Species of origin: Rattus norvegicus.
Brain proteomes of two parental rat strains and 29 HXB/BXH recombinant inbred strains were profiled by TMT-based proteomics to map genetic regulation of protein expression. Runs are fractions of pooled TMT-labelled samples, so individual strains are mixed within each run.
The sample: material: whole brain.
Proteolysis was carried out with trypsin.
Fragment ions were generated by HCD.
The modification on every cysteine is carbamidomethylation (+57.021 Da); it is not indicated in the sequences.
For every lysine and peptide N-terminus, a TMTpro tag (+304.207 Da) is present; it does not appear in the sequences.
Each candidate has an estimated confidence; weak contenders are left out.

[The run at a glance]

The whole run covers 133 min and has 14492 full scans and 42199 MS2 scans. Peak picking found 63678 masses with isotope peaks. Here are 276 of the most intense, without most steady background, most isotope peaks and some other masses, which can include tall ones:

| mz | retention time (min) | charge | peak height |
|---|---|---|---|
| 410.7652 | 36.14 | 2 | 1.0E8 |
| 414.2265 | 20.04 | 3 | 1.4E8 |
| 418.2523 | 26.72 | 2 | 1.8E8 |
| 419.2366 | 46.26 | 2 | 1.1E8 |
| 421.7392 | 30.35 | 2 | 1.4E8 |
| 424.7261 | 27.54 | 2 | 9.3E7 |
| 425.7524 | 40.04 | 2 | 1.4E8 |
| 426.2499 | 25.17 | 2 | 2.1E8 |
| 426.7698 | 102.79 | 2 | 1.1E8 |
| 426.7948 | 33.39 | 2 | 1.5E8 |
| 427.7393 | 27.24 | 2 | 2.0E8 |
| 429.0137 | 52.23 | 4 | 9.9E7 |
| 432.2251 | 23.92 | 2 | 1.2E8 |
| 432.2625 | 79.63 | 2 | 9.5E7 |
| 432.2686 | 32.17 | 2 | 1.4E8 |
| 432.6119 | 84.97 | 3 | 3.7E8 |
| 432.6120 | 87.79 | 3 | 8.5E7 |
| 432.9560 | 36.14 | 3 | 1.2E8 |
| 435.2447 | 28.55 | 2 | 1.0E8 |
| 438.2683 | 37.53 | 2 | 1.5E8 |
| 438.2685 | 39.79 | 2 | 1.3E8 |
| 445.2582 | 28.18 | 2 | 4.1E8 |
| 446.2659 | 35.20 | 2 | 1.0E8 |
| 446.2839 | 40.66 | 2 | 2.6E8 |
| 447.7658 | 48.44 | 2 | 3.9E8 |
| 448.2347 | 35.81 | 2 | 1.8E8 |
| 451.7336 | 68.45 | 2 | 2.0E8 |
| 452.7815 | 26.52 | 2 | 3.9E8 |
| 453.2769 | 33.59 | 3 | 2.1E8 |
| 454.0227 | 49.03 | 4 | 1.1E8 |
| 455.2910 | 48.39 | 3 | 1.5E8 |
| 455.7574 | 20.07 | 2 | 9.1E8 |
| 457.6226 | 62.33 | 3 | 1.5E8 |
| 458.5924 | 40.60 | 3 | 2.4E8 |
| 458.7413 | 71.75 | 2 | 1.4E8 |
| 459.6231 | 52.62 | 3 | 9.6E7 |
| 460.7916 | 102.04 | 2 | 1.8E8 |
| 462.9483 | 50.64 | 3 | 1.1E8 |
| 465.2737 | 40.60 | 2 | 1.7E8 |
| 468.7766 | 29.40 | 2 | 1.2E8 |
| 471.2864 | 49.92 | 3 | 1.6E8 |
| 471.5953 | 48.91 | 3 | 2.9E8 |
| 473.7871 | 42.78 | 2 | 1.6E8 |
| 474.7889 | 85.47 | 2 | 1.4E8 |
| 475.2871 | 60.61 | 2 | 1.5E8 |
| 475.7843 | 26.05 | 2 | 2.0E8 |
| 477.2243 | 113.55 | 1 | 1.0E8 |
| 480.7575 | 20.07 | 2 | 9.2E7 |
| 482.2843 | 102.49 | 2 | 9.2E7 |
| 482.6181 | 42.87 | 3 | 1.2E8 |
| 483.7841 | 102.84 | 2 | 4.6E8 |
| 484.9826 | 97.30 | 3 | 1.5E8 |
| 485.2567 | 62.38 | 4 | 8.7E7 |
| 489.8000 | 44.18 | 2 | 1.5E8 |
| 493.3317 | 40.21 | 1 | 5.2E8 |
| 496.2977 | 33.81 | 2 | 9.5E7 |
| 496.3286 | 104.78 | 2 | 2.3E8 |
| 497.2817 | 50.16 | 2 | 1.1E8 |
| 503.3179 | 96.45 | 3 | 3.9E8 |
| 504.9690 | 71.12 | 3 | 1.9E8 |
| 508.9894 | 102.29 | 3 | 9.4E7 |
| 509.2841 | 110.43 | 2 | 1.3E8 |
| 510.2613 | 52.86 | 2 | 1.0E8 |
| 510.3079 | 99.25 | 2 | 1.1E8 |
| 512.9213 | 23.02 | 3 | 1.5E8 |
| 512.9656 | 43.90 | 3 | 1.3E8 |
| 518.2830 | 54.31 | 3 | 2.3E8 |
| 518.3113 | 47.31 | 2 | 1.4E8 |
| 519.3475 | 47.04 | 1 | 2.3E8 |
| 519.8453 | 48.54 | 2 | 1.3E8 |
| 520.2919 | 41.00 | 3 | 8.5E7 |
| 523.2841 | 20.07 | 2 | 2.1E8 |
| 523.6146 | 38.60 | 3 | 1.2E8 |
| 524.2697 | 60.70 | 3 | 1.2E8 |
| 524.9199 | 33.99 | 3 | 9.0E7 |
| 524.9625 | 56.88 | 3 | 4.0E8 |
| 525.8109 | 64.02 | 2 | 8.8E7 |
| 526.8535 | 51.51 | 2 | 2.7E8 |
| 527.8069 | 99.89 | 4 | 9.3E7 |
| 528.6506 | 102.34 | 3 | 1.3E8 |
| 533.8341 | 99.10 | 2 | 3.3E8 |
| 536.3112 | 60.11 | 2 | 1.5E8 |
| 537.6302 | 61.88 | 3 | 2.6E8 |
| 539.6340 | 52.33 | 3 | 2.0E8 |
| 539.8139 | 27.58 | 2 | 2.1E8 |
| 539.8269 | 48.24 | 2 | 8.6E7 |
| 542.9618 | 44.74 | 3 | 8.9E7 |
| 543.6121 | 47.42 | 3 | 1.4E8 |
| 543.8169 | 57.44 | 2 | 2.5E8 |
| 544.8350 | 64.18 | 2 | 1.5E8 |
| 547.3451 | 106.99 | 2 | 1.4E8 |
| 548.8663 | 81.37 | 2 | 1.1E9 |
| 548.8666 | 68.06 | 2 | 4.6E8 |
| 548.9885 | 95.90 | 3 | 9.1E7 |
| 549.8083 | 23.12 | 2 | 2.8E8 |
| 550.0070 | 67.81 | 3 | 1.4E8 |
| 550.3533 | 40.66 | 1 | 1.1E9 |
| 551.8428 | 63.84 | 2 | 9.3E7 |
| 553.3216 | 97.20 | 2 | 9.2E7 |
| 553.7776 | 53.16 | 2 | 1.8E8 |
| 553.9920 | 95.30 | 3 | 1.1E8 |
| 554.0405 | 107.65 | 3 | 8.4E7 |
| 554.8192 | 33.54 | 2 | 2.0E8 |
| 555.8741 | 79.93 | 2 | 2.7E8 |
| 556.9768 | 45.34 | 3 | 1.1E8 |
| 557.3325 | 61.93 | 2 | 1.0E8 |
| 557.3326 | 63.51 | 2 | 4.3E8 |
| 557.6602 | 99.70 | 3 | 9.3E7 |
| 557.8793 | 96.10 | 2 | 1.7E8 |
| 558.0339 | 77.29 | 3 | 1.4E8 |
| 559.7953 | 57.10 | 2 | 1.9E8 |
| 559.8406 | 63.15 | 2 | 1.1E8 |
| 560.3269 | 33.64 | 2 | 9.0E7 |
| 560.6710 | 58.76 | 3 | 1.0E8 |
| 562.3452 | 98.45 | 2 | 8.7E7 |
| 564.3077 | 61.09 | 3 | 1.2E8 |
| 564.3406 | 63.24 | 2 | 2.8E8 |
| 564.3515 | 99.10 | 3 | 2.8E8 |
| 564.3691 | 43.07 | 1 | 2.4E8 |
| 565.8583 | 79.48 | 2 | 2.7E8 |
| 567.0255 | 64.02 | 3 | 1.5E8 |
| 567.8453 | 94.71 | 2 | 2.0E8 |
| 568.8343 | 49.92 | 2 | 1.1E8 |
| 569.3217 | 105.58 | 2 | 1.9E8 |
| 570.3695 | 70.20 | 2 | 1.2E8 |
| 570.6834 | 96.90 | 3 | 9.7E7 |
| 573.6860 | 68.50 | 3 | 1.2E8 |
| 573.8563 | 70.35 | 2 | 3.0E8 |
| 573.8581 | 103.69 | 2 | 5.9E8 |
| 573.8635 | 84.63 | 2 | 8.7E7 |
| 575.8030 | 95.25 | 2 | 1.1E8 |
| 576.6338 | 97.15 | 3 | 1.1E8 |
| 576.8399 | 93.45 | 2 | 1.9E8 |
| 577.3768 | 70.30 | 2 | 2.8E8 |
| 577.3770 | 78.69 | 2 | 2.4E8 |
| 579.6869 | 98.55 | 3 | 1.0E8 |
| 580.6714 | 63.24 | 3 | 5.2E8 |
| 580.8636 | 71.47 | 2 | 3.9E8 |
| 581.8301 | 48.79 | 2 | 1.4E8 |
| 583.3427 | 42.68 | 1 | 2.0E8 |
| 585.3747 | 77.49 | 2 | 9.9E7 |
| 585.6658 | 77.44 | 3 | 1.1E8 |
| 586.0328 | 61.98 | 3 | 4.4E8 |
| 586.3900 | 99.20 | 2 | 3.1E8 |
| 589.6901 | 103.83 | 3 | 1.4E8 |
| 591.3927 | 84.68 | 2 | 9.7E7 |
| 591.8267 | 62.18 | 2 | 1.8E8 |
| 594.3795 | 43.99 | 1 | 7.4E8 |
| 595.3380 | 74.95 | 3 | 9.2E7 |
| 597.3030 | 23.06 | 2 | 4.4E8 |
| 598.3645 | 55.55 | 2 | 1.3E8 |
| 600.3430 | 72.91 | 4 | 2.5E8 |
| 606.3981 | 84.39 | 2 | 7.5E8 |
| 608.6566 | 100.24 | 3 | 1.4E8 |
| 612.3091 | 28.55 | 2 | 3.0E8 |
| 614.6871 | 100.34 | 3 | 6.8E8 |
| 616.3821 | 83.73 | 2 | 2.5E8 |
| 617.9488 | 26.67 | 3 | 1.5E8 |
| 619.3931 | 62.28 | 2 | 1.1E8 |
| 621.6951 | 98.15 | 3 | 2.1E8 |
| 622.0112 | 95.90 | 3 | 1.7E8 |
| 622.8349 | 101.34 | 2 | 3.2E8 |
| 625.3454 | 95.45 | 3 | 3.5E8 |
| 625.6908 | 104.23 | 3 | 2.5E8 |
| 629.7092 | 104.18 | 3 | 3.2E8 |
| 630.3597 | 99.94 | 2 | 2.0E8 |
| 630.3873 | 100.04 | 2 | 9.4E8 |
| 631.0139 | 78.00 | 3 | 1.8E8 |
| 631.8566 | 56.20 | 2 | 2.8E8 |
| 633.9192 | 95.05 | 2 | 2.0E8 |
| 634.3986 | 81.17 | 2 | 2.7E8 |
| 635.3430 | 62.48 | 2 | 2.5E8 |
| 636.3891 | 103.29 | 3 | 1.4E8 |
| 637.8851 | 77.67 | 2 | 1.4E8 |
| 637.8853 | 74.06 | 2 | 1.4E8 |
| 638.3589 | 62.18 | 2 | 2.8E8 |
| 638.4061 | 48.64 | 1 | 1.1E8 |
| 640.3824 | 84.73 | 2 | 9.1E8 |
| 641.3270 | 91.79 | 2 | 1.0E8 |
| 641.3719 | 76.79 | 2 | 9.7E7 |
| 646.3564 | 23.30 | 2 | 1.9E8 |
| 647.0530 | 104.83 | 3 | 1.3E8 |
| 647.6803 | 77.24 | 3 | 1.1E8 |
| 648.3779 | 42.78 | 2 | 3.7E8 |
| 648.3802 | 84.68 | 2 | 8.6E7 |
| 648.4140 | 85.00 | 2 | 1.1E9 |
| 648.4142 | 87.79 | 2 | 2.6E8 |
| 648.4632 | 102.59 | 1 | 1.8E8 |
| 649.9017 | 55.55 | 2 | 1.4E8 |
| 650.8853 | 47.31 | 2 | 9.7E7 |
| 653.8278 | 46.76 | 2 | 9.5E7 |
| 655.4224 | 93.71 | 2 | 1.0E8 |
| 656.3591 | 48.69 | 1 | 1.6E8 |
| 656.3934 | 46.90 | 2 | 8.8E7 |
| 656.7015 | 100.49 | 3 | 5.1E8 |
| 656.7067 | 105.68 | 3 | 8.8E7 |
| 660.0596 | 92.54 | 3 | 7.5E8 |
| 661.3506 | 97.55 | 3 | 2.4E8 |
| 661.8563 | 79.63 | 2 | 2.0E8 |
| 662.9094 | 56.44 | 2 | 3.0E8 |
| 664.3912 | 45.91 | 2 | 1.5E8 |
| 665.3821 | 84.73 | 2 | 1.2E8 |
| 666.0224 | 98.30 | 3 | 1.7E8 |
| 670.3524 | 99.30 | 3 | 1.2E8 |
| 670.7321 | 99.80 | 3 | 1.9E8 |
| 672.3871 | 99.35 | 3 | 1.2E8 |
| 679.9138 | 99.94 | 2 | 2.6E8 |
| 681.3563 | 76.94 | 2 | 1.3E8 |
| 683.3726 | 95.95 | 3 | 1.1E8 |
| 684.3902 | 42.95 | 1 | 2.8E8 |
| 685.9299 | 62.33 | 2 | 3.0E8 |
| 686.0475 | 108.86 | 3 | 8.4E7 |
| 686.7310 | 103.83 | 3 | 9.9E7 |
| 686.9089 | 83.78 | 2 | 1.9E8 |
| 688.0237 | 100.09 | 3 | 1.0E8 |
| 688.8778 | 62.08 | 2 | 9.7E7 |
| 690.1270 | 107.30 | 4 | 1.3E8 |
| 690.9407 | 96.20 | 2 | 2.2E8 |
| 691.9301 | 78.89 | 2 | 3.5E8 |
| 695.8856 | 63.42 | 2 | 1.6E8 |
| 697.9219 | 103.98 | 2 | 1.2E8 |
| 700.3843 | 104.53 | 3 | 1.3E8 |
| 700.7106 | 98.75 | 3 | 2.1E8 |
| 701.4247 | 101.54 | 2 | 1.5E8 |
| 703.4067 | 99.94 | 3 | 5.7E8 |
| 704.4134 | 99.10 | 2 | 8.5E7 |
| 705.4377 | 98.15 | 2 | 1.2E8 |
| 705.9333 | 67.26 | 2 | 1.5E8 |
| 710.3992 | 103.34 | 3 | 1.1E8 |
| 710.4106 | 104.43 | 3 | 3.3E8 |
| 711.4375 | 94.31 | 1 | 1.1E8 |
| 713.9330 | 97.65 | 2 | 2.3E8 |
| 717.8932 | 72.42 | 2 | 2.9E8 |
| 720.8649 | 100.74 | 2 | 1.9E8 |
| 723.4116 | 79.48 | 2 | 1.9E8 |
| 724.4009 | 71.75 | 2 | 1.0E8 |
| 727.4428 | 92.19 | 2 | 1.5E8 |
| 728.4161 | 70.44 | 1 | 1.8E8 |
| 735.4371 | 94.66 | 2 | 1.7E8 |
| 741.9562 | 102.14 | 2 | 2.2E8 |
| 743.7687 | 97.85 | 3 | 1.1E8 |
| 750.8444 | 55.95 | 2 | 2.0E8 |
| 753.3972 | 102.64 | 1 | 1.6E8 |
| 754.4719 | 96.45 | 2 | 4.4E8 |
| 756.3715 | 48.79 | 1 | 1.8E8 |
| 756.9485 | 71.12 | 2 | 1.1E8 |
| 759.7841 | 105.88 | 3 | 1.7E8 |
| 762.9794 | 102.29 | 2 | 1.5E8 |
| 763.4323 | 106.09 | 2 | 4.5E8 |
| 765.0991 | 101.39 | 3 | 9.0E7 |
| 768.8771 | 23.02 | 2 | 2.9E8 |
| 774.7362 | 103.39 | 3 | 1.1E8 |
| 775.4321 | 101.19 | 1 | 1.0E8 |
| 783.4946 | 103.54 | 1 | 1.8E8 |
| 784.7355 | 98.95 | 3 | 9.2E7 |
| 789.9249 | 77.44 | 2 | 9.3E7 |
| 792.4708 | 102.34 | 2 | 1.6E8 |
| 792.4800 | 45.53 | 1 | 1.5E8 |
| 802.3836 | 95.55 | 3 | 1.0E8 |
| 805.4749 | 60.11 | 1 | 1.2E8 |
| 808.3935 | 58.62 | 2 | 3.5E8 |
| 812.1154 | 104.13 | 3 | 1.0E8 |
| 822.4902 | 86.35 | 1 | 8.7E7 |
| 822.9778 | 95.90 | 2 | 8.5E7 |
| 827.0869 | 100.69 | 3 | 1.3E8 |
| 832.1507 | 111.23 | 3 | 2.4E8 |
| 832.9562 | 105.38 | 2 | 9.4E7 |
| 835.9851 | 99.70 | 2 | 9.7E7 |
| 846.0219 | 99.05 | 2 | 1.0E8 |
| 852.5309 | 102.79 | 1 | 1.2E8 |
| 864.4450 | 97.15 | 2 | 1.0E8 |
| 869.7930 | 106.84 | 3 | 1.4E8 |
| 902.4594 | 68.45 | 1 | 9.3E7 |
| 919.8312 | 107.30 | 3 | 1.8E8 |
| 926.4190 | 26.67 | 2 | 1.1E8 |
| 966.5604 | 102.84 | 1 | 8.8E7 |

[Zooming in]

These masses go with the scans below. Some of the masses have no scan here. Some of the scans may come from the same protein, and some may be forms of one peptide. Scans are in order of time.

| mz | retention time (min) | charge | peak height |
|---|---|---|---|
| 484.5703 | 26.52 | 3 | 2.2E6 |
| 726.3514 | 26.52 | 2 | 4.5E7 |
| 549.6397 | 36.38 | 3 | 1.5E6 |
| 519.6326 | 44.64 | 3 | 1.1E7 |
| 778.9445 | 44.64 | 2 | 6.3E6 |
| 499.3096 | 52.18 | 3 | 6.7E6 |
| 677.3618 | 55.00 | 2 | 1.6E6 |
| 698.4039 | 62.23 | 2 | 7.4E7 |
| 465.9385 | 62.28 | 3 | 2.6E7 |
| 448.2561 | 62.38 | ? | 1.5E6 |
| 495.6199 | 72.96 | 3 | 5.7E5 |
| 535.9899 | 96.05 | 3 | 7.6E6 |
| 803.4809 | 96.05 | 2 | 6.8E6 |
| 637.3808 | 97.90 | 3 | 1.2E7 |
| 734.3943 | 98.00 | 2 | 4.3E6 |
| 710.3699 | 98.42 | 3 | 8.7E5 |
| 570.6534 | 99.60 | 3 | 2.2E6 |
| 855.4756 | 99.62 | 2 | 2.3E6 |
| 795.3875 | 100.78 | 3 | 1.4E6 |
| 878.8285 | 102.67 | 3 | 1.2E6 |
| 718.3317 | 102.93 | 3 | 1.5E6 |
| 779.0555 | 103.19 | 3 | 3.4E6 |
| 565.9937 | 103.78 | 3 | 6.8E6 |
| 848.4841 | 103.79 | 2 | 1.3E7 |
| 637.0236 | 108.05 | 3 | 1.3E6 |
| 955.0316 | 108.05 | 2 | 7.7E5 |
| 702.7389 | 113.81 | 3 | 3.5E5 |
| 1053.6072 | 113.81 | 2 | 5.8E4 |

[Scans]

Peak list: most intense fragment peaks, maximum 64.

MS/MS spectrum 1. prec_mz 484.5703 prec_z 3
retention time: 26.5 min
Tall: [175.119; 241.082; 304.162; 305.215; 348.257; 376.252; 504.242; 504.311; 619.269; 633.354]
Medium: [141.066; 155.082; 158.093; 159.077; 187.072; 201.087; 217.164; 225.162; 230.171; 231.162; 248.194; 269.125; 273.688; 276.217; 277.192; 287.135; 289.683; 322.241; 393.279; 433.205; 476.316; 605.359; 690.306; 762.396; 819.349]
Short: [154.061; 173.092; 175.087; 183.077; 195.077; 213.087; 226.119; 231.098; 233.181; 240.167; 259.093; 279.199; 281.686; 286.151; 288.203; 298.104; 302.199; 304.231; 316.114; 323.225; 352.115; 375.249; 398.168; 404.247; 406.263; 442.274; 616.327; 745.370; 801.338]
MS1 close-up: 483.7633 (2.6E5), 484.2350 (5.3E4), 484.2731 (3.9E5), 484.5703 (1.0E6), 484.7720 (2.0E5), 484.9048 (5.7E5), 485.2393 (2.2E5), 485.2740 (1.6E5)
Best hit: AQEEADAEER
Posterior probability: 0.99
Interpreted peaks: 158.093 = y1-NH3; 159.077 = int(AD-CO); 173.092 = int(EA-CO); 175.119 = y1; 183.077 = int(EA-H2O); 187.072 = int(AD); 201.087 = int(EA); 231.098 = int(EE-CO); 241.082 = int(EE-H2O); 259.093 = int(EE); 286.151 = y2-H2O; 287.135 = y2-NH3; 298.104 = int(EAD-H2O); 304.162 = y2; 305.215 = whole tag; 316.114 = int(EAD); 348.257 = a1; 376.252 = b1; 433.205 = y3; 476.316 = a2; 504.242 = y4; 504.311 = b2; 605.359 = a3; 616.327 = b3-NH3; 619.269 = y5; 633.354 = b3; 690.306 = y6; 745.370 = b4-NH3; 762.396 = b4; 801.338 = y7-H2O; 819.349 = y7

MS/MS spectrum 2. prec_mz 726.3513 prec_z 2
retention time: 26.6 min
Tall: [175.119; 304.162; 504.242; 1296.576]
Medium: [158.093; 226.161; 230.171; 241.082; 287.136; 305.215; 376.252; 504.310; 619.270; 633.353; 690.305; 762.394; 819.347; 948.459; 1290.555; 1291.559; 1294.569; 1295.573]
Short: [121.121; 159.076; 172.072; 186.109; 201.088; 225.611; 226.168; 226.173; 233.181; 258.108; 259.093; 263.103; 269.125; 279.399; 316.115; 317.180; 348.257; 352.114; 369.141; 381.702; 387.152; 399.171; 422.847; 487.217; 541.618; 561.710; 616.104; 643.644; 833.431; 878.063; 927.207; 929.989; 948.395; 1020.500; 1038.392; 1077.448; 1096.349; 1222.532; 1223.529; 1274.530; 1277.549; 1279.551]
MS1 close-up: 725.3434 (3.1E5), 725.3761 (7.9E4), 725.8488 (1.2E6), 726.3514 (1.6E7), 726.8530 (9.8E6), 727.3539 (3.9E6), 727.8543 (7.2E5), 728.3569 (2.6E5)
Same neutral mass as scan 1, in a different charge state and at about the same time. The peaks in common include that scan's b3, b4, y1, y2, y4, y5, y6 and y7.
Best hit: AQEEADAEER
Posterior probability: 0.99
Interpreted peaks: 158.093 = y1-NH3; 175.119 = y1; 201.088 = int(EA); 241.082 = int(EE-H2O); 258.108 = int(QE); 259.093 = int(EE); 287.136 = y2-NH3; 304.162 = y2; 305.215 = whole tag; 316.115 = int(EAD); 348.257 = a1; 369.141 = int(QEE-H2O); 376.252 = b1; 387.152 = int(QEE); 487.217 = y4-NH3; 504.242 = y4; 504.310 = b2; 619.270 = y5; 633.353 = b3; 690.305 = y6; 762.394 = b4; 819.347 = y7; 833.431 = b5; 948.395 = y8; 948.459 = b6

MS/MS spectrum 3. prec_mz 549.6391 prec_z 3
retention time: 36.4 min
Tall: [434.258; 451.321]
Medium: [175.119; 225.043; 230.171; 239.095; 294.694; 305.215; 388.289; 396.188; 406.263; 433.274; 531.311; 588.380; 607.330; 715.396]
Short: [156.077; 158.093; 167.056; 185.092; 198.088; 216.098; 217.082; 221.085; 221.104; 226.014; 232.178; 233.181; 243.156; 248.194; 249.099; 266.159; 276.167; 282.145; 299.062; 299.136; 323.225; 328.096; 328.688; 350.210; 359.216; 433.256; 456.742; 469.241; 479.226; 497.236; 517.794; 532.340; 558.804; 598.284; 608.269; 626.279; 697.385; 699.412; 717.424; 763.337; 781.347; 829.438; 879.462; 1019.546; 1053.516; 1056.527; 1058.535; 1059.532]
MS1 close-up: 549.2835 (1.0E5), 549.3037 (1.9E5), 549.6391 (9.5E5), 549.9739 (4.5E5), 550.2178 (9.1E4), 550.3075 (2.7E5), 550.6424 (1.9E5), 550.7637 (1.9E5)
Best hit: EPPSNTEHK
Posterior probability: 0.99
Interpreted peaks: 185.092 = int(PS); 198.088 = int(NT-H2O); 216.098 = int(NT); 282.145 = int(PPS); 294.694 = y2 2+; 299.136 = int(PSN); 305.215 = whole tag; 350.210 = y3-H2O 2+; 359.216 = y3 2+; 396.188 = int(PPSN); 406.263 = a1; 434.258 = b1; 451.321 = y1; 497.236 = int(PPSNT); 531.311 = b2; 558.804 = y7 2+; 588.380 = y2; 607.330 = y8 2+; 626.279 = int(PPSNTE); 697.385 = b4-H2O; 699.412 = y3-H2O; 715.396 = b4; 717.424 = y3; 829.438 = b5; 1019.546 = y6; 1059.532 = b7

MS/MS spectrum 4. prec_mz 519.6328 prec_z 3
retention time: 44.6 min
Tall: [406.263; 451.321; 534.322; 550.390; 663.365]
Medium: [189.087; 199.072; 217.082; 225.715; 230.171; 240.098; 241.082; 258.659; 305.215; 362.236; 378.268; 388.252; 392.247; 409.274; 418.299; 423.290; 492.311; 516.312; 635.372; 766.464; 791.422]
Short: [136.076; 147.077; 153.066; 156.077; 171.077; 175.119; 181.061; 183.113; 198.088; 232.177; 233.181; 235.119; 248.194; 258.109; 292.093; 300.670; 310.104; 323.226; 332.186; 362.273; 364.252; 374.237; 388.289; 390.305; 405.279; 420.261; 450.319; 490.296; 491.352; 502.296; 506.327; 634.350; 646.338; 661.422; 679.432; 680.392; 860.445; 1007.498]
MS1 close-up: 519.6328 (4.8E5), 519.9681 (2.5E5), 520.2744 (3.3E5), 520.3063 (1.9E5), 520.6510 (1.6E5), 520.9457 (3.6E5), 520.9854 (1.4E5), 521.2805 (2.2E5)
Best hit: TQEQSEVK
Posterior probability: 0.99
Interpreted peaks: 189.087 = int(SE-CO); 199.072 = int(SE-H2O); 217.082 = int(SE); 240.098 = int(QE-H2O); 258.109 = int(QE); 305.215 = whole tag; 378.268 = a1; 406.263 = b1; 451.321 = y1; 506.327 = a2; 516.312 = b2-H2O; 534.322 = b2; 550.390 = y2; 635.372 = a3; 646.338 = b3-NH3; 661.422 = y3-H2O; 663.365 = b3; 679.432 = y3; 766.464 = y4; 791.422 = b4; 860.445 = b5-H2O; 1007.498 = b6

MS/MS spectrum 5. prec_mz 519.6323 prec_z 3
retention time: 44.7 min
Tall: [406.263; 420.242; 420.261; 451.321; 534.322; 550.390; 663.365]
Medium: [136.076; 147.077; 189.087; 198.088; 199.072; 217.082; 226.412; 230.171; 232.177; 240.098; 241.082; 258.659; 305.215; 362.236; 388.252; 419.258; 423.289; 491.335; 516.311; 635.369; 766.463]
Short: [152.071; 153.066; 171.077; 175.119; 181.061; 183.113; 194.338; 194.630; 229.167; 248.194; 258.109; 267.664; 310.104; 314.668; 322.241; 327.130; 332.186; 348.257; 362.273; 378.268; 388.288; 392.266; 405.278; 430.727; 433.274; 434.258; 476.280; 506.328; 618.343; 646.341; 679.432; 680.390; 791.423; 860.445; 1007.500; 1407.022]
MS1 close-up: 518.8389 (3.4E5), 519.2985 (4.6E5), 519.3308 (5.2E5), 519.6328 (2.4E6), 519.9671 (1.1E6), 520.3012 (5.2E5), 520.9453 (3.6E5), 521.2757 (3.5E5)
Same precursor as scan 4 and at about the same time. The peaks in common include that scan's b2, b3, b4, b6, y1, y2, y3 and y4.
Best hit: TQEQSEVK
Posterior probability: 0.99
Interpreted peaks: 189.087 = int(SE-CO); 199.072 = int(SE-H2O); 217.082 = int(SE); 240.098 = int(QE-H2O); 258.109 = int(QE); 305.215 = whole tag; 378.268 = a1; 406.263 = b1; 451.321 = y1; 506.328 = a2; 516.311 = b2-H2O; 534.322 = b2; 550.390 = y2; 635.369 = a3; 646.341 = b3-NH3; 663.365 = b3; 679.432 = y3; 766.463 = y4; 791.423 = b4; 860.445 = b5-H2O; 1007.500 = b6

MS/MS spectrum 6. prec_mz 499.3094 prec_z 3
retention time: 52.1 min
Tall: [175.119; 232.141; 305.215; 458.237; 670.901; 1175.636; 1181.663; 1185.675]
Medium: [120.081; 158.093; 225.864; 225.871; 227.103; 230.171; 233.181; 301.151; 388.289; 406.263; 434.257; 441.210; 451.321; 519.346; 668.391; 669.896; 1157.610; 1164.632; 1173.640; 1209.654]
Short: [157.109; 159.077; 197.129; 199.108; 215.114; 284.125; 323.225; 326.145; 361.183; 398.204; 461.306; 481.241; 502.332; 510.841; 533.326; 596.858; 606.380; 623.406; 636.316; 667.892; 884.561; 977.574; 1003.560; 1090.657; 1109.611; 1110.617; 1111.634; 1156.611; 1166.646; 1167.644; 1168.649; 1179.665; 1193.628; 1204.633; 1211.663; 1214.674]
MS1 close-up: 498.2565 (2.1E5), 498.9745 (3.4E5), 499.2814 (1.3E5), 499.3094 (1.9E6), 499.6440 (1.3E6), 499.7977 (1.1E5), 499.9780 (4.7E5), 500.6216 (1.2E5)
Best hit: TISKPEGR
Posterior probability: 0.99
Interpreted peaks: 157.109 = y1-H2O; 158.093 = y1-NH3; 175.119 = y1; 215.114 = y2-NH3; 232.141 = y2; 284.125 = int(PEG); 305.215 = whole tag; 361.183 = y3; 406.263 = b1; 441.210 = y4-NH3; 458.237 = y4; 510.841 = b4-H2O 2+; 519.346 = b2; 606.380 = b3; 977.574 = y6; 1090.657 = y7

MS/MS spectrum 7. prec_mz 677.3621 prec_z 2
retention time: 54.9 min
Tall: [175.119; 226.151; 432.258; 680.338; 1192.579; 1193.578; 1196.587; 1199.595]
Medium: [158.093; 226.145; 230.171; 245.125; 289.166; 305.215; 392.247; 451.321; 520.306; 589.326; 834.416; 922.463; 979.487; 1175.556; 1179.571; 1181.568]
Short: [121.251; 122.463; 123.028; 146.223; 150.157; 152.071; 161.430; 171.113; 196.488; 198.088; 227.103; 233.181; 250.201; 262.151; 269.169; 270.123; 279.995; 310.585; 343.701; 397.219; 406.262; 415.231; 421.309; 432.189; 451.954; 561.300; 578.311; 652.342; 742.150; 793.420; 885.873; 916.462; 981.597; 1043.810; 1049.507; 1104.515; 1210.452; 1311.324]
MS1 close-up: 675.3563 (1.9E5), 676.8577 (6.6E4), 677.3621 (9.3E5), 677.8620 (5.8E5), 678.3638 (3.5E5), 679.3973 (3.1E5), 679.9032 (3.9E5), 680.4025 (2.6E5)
Best hit: SQCIEGISR
Posterior probability: 0.99
Interpreted peaks: 158.093 = y1-NH3; 175.119 = y1; 245.125 = y2-NH3; 262.151 = y2; 305.215 = whole tag; 392.247 = b1; 415.231 = y4-NH3; 432.258 = y4; 520.306 = b2; 561.300 = y5; 652.342 = a3; 680.338 = b3; 793.420 = b4; 834.416 = y7; 922.463 = b5; 979.487 = b6

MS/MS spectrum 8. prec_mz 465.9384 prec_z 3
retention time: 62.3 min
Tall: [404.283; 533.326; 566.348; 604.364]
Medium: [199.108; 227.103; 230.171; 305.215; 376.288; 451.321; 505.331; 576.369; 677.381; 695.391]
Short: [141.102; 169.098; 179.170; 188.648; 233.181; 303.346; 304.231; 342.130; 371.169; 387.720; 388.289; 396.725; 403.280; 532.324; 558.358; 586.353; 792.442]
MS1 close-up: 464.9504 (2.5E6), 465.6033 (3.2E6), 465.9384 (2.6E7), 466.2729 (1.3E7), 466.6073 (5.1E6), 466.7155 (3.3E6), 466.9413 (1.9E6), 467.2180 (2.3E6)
Best hit: VEAPEDK
Posterior probability: 0.99
Interpreted peaks: 141.102 = int(AP-CO); 169.098 = int(AP); 199.108 = int(PE-CO); 227.103 = int(PE); 305.215 = whole tag; 342.130 = int(PED); 376.288 = a1; 387.720 = y4-H2O 2+; 396.725 = y4 2+; 404.283 = b1; 451.321 = y1; 505.331 = a2; 533.326 = b2; 566.348 = y2; 576.369 = a3; 586.353 = b3-H2O; 604.364 = b3; 677.381 = y3-H2O; 695.391 = y3; 792.442 = y4

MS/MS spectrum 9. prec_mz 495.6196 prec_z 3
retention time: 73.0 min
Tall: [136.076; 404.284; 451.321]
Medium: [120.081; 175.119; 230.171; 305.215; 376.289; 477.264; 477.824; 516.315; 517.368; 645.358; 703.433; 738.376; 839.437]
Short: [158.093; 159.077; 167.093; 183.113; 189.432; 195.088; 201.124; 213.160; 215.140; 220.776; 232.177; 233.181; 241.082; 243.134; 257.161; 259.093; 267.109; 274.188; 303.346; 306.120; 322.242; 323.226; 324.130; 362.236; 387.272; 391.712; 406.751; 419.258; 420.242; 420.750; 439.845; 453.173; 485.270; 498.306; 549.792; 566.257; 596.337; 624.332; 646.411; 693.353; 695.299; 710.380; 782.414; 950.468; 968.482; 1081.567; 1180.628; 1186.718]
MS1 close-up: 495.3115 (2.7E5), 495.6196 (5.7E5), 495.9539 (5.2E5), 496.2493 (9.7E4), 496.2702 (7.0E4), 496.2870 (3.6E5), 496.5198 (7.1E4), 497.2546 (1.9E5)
Best hit: VLEGHEELVR
Posterior probability: 0.99
Interpreted peaks: 158.093 = y1-NH3; 175.119 = y1; 257.161 = y2-NH3; 274.188 = y2; 305.215 = whole tag; 306.120 = int(EGH-H2O); 324.130 = int(EGH); 376.289 = a1; 387.272 = y3; 391.712 = y6 2+; 404.284 = b1; 420.750 = b5 2+; 453.173 = int(EGHE); 485.270 = b6 2+; 498.306 = y4-H2O; 516.315 = y4; 517.368 = b2; 549.792 = b7 2+; 645.358 = y5; 646.411 = b3; 703.433 = b4; 782.414 = y6; 839.437 = y7; 950.468 = y8-H2O; 968.482 = y8; 1081.567 = y9

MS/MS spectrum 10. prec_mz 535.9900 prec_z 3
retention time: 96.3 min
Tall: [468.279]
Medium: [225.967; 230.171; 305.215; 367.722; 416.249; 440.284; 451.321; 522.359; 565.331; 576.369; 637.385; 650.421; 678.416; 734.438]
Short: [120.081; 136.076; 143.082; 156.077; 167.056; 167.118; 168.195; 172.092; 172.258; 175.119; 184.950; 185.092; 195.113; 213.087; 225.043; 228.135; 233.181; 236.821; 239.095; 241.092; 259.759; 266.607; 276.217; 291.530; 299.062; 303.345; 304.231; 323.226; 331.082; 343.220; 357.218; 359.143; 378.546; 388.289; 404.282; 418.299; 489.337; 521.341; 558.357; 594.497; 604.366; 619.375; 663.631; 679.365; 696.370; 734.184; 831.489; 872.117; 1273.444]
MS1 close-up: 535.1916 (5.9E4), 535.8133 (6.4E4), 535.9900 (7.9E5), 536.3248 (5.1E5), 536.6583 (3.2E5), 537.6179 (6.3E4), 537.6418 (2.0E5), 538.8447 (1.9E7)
Best hit: YPIPPPDAK
Posterior probability: 0.99
Interpreted peaks: 136.076 = immonium Y; 167.118 = int(PP-CO); 185.092 = int(PD-CO); 195.113 = int(PP); 213.087 = int(PD); 305.215 = whole tag; 367.722 = y4 2+; 416.249 = y5 2+; 440.284 = a1; 451.321 = y1; 468.279 = b1; 522.359 = y2; 565.331 = b2; 619.375 = y3-H2O; 637.385 = y3; 650.421 = a3; 678.416 = b3; 734.438 = y4; 831.489 = y5

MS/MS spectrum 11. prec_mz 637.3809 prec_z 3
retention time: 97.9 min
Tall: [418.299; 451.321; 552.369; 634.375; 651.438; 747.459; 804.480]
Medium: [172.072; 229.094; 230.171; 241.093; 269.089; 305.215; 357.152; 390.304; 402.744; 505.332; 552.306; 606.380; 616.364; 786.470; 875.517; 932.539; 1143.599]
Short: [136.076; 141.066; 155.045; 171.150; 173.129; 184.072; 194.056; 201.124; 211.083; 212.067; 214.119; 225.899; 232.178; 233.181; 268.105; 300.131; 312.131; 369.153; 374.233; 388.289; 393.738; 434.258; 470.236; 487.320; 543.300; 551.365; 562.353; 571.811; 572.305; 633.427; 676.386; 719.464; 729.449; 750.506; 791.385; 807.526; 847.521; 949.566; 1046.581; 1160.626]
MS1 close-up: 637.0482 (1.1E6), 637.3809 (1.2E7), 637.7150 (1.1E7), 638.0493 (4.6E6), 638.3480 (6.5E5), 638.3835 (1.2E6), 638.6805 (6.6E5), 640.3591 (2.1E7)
Best hit: ISELGAGNGGVVTK
Posterior probability: 0.99
Interpreted peaks: 172.072 = int(GN); 173.129 = int(VT-CO); 201.124 = int(VT); 214.119 = int(GGV); 229.094 = int(GNG); 300.131 = int(GAGN); 305.215 = whole tag; 390.304 = a1; 418.299 = b1; 451.321 = y1; 487.320 = b2-H2O; 505.332 = b2; 552.369 = y2; 606.380 = a3; 616.364 = b3-H2O; 633.427 = y3-H2O; 634.375 = b3; 651.438 = y3; 719.464 = a4; 729.449 = b4-H2O; 747.459 = b4; 750.506 = y4; 786.470 = b5-H2O; 804.480 = b5; 807.526 = y5; 847.521 = y6-NH3; 875.517 = b6; 932.539 = b7; 1046.581 = b8; 1143.599 = b10-NH3; 1160.626 = b10

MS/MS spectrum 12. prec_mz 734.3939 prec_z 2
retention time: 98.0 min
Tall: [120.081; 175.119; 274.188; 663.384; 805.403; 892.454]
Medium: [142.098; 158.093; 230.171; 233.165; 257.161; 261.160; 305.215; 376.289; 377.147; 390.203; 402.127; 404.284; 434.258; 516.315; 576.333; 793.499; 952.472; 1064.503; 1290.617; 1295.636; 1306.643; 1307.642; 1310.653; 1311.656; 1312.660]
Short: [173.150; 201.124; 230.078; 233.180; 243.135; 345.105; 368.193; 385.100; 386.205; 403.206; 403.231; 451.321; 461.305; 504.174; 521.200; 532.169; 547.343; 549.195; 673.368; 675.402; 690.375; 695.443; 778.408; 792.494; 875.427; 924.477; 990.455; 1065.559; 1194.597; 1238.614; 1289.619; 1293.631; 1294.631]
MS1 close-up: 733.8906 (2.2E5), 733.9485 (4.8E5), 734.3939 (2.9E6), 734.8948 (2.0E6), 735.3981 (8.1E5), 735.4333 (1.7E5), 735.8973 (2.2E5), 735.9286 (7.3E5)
Best hit: VGDNDFLEVR
Posterior probability: 0.99
Interpreted peaks: 120.081 = immonium F; 158.093 = y1-NH3; 175.119 = y1; 230.078 = int(DN); 233.165 = int(FL-CO); 243.135 = int(LE); 257.161 = y2-NH3; 261.160 = int(FL); 274.188 = y2; 305.215 = whole tag; 345.105 = int(DND); 376.289 = a1; 377.147 = int(NDF); 386.205 = y3-NH3; 390.203 = int(FLE); 402.127 = int(GDND); 403.231 = y3; 404.284 = b1; 461.305 = b2; 516.315 = y4; 576.333 = b3; 663.384 = y5; 690.375 = b4; 778.408 = y6; 805.403 = b5; 875.427 = y7-NH3; 892.454 = y7; 924.477 = a6; 952.472 = b6; 990.455 = y8-NH3; 1064.503 = y9; 1065.559 = b7; 1194.597 = b8

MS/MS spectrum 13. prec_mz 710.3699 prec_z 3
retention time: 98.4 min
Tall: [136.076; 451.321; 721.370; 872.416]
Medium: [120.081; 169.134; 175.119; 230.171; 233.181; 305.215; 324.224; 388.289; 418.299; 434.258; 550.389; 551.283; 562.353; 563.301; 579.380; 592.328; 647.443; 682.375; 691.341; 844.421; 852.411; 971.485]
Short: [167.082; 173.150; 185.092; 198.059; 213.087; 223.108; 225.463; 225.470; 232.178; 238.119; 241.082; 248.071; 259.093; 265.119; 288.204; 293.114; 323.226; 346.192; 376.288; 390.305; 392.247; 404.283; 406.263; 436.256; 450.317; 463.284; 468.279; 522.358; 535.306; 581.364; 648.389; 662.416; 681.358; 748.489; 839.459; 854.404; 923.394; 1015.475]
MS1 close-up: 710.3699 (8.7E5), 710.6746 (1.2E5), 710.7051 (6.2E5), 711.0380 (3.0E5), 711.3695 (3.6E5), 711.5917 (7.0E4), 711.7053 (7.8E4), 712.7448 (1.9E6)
Best hit: MDGTYVCSYTPVK
Posterior probability: 0.99
Interpreted peaks: 136.076 = immonium Y; 248.071 = int(CS); 265.119 = int(TY); 305.215 = whole tag; 324.224 = y3 2+; 436.256 = b1; 451.321 = y1; 550.389 = y2; 551.283 = b2; 647.443 = y3; 691.341 = b4-H2O; 748.489 = y4; 844.421 = a5; 854.404 = b5-H2O; 872.416 = b5; 971.485 = b6

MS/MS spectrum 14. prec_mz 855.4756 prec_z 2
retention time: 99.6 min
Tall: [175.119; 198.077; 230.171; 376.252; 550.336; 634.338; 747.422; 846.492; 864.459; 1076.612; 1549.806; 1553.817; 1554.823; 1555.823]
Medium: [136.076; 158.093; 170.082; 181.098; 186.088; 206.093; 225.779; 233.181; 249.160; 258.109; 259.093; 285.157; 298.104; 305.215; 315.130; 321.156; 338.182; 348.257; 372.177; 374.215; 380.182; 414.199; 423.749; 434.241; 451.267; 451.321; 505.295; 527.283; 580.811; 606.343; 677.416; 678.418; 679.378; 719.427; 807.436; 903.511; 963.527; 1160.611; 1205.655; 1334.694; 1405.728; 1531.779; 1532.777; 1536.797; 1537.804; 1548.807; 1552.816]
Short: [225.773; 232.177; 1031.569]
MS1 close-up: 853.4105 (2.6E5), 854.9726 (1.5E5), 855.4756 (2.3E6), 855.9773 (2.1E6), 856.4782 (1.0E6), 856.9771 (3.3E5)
Best hit: AEELVGQEVLYR
Posterior probability: 0.99
Interpreted peaks: 136.076 = immonium Y; 158.093 = y1-NH3; 175.119 = y1; 186.088 = int(GQ); 258.109 = int(QE); 259.093 = int(EE); 285.157 = int(VGQ); 305.215 = whole tag; 315.130 = int(GQE); 321.156 = y2-NH3; 338.182 = y2; 348.257 = a1; 372.177 = int(EEL); 376.252 = b1; 414.199 = int(VGQE); 434.241 = y3-NH3; 451.267 = y3; 505.295 = b2; 550.336 = y4; 606.343 = a3; 634.338 = b3; 679.378 = y5; 719.427 = a4; 747.422 = b4; 807.436 = y6; 846.492 = b5; 864.459 = y7; 903.511 = b6; 963.527 = y8; 1031.569 = b7; 1076.612 = y9; 1160.611 = b8; 1205.655 = y10; 1334.694 = y11

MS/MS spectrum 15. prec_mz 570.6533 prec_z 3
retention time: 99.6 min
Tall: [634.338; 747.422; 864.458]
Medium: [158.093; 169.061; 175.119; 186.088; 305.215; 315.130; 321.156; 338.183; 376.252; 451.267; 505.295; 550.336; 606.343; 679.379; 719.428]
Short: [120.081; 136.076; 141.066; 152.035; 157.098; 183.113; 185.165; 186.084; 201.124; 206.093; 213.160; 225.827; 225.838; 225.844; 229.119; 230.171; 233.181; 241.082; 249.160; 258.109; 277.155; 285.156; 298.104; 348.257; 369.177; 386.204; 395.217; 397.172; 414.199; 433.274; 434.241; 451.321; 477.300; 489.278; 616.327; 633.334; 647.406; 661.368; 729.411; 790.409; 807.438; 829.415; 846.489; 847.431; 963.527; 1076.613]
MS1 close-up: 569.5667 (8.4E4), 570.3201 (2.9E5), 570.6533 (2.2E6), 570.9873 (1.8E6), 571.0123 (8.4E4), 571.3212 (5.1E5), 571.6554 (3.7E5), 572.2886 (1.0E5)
Same neutral mass as scan 14, at another charge and at about the same time. The peaks in common include that scan's y2, y3, y4, y5, y6, y7, y8 and y9.
Best hit: AEELVGQEVLYR
Posterior probability: 0.99
Interpreted peaks: 136.076 = immonium Y; 157.098 = int(VG); 158.093 = y1-NH3; 175.119 = y1; 185.165 = int(LV-CO); 186.088 = int(GQ); 201.124 = int(EV-CO); 213.160 = int(LV); 229.119 = int(EV); 249.160 = int(LY-CO); 258.109 = int(QE); 277.155 = int(LY); 285.156 = int(VGQ); 305.215 = whole tag; 315.130 = int(GQE); 321.156 = y2-NH3; 338.183 = y2; 348.257 = a1; 376.252 = b1; 395.217 = y6-H2O 2+; 414.199 = int(VGQE); 434.241 = y3-NH3; 451.267 = y3; 477.300 = a2; 505.295 = b2; 550.336 = y4; 606.343 = a3; 616.327 = b3-H2O; 634.338 = b3; 661.368 = y5-H2O; 679.379 = y5; 719.428 = a4; 729.411 = b4-H2O; 747.422 = b4; 790.409 = y6-NH3; 807.438 = y6; 846.489 = b5; 847.431 = y7-NH3; 864.458 = y7; 963.527 = y8; 1076.613 = y9

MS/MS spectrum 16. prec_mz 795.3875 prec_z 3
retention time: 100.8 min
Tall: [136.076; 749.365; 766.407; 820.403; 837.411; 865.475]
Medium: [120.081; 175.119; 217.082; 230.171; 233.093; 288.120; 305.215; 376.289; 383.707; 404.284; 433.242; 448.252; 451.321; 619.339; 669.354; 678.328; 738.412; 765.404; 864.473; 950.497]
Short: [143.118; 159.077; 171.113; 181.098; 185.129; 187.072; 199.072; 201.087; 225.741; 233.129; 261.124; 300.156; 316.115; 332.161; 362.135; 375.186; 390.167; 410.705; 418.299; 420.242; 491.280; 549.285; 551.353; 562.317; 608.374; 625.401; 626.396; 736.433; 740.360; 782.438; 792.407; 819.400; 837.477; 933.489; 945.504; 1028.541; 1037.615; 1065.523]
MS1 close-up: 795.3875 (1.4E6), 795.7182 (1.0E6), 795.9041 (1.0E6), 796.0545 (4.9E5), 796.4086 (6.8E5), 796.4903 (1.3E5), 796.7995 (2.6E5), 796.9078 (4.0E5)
Best hit: DEEAALADAEDIPYESSVR
Posterior probability: 0.99
Interpreted peaks: 136.076 = immonium Y; 175.119 = y1; 300.156 = int(LAD); 305.215 = whole tag; 316.115 = int(DAE); 390.167 = int(PYE); 420.242 = b1; 448.252 = y4; 549.285 = b2; 678.328 = b3; 740.360 = y6; 749.365 = b4; 792.407 = a5; 819.400 = y7-H2O; 820.403 = b5; 837.411 = y7; 933.489 = b6; 950.497 = y8; 1065.523 = y9

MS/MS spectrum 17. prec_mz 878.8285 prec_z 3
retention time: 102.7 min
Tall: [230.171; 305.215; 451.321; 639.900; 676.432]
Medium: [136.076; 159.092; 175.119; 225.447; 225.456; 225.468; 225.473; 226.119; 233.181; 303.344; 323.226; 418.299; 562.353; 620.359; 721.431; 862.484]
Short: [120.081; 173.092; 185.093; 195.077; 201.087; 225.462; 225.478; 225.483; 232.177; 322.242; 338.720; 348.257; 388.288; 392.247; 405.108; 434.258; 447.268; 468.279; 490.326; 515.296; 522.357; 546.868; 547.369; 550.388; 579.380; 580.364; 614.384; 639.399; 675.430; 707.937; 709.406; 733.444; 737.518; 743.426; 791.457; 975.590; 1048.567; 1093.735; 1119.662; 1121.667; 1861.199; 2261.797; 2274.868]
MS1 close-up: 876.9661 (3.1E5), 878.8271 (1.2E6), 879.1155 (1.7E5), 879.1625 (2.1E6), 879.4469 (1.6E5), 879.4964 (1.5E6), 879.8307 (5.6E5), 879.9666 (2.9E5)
Best hit: KLELADYLCEDPQK
Posterior probability: 0.99
Interpreted peaks: 136.076 = immonium Y; 226.119 = int(PQ); 305.215 = whole tag; 338.720 = y3 2+; 405.108 = int(CED); 451.321 = y1; 490.326 = b3 2+; 546.868 = b4 2+; 547.369 = b4 2+ 13C; 562.353 = y2-NH3; 579.380 = y2; 639.900 = b6 2+; 676.432 = y3; 721.431 = b7 2+; 737.518 = b1; 791.457 = y4

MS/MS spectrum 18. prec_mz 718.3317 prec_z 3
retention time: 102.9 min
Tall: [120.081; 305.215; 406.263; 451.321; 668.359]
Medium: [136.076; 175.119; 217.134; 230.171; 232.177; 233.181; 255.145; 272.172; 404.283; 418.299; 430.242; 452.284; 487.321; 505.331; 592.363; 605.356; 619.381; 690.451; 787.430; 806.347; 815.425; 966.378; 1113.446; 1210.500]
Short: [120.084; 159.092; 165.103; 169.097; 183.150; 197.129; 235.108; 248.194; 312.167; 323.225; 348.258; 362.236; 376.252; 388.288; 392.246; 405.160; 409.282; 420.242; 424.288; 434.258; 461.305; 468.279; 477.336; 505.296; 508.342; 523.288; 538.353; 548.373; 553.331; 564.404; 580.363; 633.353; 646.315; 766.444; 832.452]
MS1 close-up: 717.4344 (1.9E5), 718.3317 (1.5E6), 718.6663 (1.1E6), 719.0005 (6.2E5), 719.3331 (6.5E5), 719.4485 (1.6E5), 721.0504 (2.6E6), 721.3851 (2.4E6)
Best hit: FTDFQPFCCSETGPR
Posterior probability: 0.99
Interpreted peaks: 120.081 = immonium F; 165.103 = y3 2+; 175.119 = y1; 255.145 = y2-NH3; 272.172 = y2; 305.215 = whole tag; 312.167 = y3-NH3; 405.160 = int(PFC); 424.288 = a1; 430.242 = y4; 452.284 = b1; 553.331 = b2; 646.315 = y6; 668.359 = b3; 787.430 = a4; 806.347 = y7; 815.425 = b4; 966.378 = y8; 1113.446 = y9; 1210.500 = y10

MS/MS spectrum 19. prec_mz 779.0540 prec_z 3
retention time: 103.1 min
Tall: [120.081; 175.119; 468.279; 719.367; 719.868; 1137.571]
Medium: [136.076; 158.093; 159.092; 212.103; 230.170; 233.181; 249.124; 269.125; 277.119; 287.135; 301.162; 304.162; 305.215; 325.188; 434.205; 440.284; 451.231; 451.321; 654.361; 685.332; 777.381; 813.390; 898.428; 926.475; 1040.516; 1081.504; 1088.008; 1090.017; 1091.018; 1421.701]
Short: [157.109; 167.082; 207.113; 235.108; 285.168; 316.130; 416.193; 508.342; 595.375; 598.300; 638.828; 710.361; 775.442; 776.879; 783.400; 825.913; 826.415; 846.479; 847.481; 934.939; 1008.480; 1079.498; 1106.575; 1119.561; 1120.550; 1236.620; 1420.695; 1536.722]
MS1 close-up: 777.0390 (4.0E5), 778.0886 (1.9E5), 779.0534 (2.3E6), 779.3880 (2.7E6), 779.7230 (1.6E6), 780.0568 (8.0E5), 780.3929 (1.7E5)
Best hit: YWEDGSRPNLQSFFER
Posterior probability: 0.99
Interpreted peaks: 120.081 = immonium F; 136.076 = immonium Y; 157.109 = y1-H2O; 158.093 = y1-NH3; 159.092 = immonium W; 175.119 = y1; 207.113 = int(SF-CO); 212.103 = int(PN); 235.108 = int(SF); 249.124 = int(FE-CO); 277.119 = int(FE); 287.135 = y2-NH3; 301.162 = int(GSR); 304.162 = y2; 305.215 = whole tag; 316.130 = int(WE); 325.188 = int(PNL); 434.205 = y3-NH3; 440.284 = a1; 451.231 = y3; 468.279 = b1; 598.300 = y4; 638.828 = y10-NH3 2+; 654.361 = b2; 685.332 = y5; 710.361 = y12-H2O 2+; 719.367 = y12 2+; 719.868 = y12 2+ 13C; 776.879 = y13 2+; 783.400 = b3; 813.390 = y6; 825.913 = b11 2+; 826.415 = b11 2+ 13C; 898.428 = b4; 926.475 = y7; 1040.516 = y8; 1119.561 = y9-H2O; 1120.550 = y9-NH3; 1137.571 = y9; 1420.695 = y12-NH3; 1421.701 = y12-NH3 13C

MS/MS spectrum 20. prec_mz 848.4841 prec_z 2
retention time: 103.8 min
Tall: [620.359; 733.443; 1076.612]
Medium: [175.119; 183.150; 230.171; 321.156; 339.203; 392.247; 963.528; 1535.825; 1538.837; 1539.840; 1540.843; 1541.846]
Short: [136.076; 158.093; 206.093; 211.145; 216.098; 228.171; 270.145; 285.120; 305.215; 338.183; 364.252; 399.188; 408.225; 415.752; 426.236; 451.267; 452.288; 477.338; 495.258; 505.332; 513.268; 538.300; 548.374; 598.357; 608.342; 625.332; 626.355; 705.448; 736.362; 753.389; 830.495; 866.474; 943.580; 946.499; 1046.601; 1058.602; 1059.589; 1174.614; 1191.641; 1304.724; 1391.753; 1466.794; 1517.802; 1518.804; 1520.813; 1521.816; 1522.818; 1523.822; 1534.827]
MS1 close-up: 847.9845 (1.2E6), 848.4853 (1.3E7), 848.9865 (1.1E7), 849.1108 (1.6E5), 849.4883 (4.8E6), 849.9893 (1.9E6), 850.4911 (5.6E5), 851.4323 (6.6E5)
Best hit: SIDLPIQSSLYR
Posterior probability: 0.99
Interpreted peaks: 136.076 = immonium Y; 158.093 = y1-NH3; 175.119 = y1; 183.150 = int(LP-CO); 211.145 = int(LP); 216.098 = int(QS); 305.215 = whole tag; 321.156 = y2-NH3; 338.183 = y2; 339.203 = int(PIQ); 364.252 = a1; 392.247 = b1; 426.236 = int(PIQS); 451.267 = y3; 452.288 = int(LPIQ); 477.338 = a2; 505.332 = b2; 513.268 = int(PIQSS); 538.300 = y4; 620.359 = b3; 625.332 = y5; 626.355 = int(PIQSSL); 705.448 = a4; 733.443 = b4; 736.362 = y6-NH3; 753.389 = y6; 830.495 = b5; 866.474 = y7; 943.580 = b6; 946.499 = y8-NH3; 963.528 = y8; 1058.602 = y9-H2O; 1059.589 = y9-NH3; 1076.612 = y9; 1174.614 = y10-NH3; 1191.641 = y10; 1304.724 = y11

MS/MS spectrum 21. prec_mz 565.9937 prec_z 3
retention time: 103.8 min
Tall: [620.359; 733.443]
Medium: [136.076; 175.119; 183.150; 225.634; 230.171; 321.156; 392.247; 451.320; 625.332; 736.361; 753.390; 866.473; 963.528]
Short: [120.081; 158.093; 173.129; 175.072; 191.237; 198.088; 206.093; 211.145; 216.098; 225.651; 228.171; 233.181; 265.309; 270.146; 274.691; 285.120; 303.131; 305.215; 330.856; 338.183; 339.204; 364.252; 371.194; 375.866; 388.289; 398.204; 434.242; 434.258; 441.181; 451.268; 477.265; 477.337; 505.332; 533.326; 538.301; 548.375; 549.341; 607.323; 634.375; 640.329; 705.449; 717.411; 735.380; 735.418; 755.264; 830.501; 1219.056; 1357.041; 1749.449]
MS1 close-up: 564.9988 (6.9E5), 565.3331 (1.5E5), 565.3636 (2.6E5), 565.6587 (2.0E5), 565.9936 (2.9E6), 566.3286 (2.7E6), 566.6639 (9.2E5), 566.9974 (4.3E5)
The same neutral mass as scan 20, at another charge and at about the same time. Recurring here: scan 20's y1, y2, y3, y4, y5, y6, y7 and y8.
Best hit: SIDLPIQSSLYR
Posterior probability: 0.99
Interpreted peaks: 136.076 = immonium Y; 158.093 = y1-NH3; 175.072 = int(SS); 175.119 = y1; 183.150 = int(LP-CO); 198.088 = int(QS-H2O); 211.145 = int(LP); 216.098 = int(QS); 285.120 = int(QSS-H2O); 303.131 = int(QSS); 305.215 = whole tag; 321.156 = y2-NH3; 338.183 = y2; 339.204 = int(PIQ); 364.252 = a1; 392.247 = b1; 434.242 = y3-NH3; 451.268 = y3; 477.337 = a2; 505.332 = b2; 538.301 = y4; 607.323 = y5-H2O; 620.359 = b3; 625.332 = y5; 705.449 = a4; 733.443 = b4; 735.380 = y6-H2O; 736.361 = y6-NH3; 753.390 = y6; 830.501 = b5; 866.473 = y7; 963.528 = y8

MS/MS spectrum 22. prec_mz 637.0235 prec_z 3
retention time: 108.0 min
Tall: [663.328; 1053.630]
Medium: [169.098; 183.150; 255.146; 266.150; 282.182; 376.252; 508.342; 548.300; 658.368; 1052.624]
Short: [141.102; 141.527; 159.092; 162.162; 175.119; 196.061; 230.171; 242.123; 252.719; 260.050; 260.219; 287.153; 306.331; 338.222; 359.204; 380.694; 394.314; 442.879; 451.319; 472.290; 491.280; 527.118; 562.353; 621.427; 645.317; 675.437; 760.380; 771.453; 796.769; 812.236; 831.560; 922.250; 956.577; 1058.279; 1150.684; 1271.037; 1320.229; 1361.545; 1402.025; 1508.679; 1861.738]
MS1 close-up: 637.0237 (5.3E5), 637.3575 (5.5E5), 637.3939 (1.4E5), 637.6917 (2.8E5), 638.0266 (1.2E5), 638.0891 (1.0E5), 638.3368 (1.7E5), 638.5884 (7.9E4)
Best hit: ADGDPPPAILWLSPR
Posterior probability: 0.99
Interpreted peaks: 141.102 = int(PA-CO); 159.092 = immonium W; 169.098 = int(PA); 175.119 = y1; 255.146 = y2-NH3; 266.150 = int(PPA); 282.182 = int(PAI); 359.204 = y3; 376.252 = b1; 472.290 = y4; 491.280 = b2; 548.300 = b3; 645.317 = b4-H2O; 658.368 = y5; 663.328 = b4; 760.380 = b5; 771.453 = y6; 1052.624 = y9

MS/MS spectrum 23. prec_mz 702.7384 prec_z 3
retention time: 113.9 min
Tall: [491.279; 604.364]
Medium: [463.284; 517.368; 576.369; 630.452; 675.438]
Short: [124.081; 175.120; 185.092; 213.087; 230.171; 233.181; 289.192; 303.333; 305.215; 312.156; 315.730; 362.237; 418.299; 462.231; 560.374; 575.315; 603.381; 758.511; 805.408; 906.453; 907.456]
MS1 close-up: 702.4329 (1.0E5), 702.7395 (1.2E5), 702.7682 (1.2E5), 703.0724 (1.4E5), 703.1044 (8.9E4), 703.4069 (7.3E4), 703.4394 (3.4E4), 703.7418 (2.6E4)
Best hit: LVLQVETLTTELSAER
Posterior probability: 0.90
Interpreted peaks: 175.120 = y1; 305.215 = whole tag; 418.299 = b1; 462.231 = y4; 517.368 = b2; 575.315 = y5; 630.452 = b3; 758.511 = b4; 805.408 = y7; 906.453 = y8

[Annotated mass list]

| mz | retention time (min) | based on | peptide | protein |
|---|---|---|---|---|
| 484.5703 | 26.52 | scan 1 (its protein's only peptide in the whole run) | AQEEADAEER | Vgf (rests on one peptide) |
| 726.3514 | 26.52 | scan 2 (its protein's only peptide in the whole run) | AQEEADAEER | Vgf (rests on one peptide) |
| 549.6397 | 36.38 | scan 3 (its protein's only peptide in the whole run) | EPPSNTEHK | Abcb9 (rests on one peptide) |
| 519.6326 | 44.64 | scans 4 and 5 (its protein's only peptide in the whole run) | TQEQSEVK | Slc39a10 (rests on one peptide) |
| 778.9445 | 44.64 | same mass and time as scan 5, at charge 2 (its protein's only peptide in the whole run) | TQEQSEVK | Slc39a10 (rests on one peptide) |
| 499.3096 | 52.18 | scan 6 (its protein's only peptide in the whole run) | TISKPEGR | Ig gamma-1 chain C region (P20759) (rests on one peptide) |
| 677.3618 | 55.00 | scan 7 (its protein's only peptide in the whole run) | SQCIEGISR | Pacs2 (rests on one peptide) |
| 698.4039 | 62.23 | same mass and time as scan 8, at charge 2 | VEAPEDK | Hspa4l |
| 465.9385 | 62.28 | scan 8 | VEAPEDK | Hspa4l |
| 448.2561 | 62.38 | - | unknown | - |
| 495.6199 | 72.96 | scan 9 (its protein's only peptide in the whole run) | VLEGHEELVR | Btrc (rests on one peptide) |
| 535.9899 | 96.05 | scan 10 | YPIPPPDAK | Map2k2 (or a close relative) |
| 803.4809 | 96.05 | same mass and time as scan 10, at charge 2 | YPIPPPDAK | Map2k2 (or a close relative) |
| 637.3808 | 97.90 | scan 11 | ISELGAGNGGVVTK | Map2k2 |
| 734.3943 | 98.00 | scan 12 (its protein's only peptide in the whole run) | VGDNDFLEVR | Gtpbp1 (rests on one peptide) |
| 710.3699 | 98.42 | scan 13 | MDGTYVCSYTPVK | Flnb |
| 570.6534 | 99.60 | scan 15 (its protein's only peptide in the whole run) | AEELVGQEVLYR | Plaat3 (rests on one peptide) |
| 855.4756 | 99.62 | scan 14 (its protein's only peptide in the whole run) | AEELVGQEVLYR | Plaat3 (rests on one peptide) |
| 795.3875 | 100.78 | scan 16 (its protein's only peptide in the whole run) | DEEAALADAEDIPYESSVR | Smg1 (rests on one peptide) |
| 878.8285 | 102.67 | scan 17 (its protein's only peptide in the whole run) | KLELADYLCEDPQK | Inf2 (rests on one peptide) |
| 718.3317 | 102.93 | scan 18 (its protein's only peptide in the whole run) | FTDFQPFCCSETGPR | Ppp6r2 (rests on one peptide) |
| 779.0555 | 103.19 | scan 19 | YWEDGSRPNLQSFFER | Gdap1l1 |
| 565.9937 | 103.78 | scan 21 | SIDLPIQSSLYR | Hspa4l |
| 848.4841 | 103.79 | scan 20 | SIDLPIQSSLYR | Hspa4l |
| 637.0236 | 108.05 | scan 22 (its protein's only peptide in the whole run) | ADGDPPPAILWLSPR | Lingo1 (rests on one peptide) |
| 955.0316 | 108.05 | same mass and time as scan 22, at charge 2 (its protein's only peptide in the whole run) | ADGDPPPAILWLSPR | Lingo1 (rests on one peptide) |
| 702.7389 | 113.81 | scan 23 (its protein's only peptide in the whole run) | LVLQVETLTTELSAER | Myh14 (rests on one peptide) |
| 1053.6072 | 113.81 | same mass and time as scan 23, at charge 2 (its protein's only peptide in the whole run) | LVLQVETLTTELSAER | Myh14 (rests on one peptide) |

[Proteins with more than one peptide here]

- Scans 8, 20 and 21: 2 peptides of Heat shock 70 kDa protein 4L (Hspa4l, F7F2F3). These scans cover residues 758-769 and 972-978 of its 1017 residues.
- Scans 10 and 11: 2 peptides of Dual specificity mitogen-activated protein kinase kinase 2 (Map2k2, P36506). These scans cover residues 75-88 and 265-273 of its 400 residues. 1 of the peptides could also come from a close relative.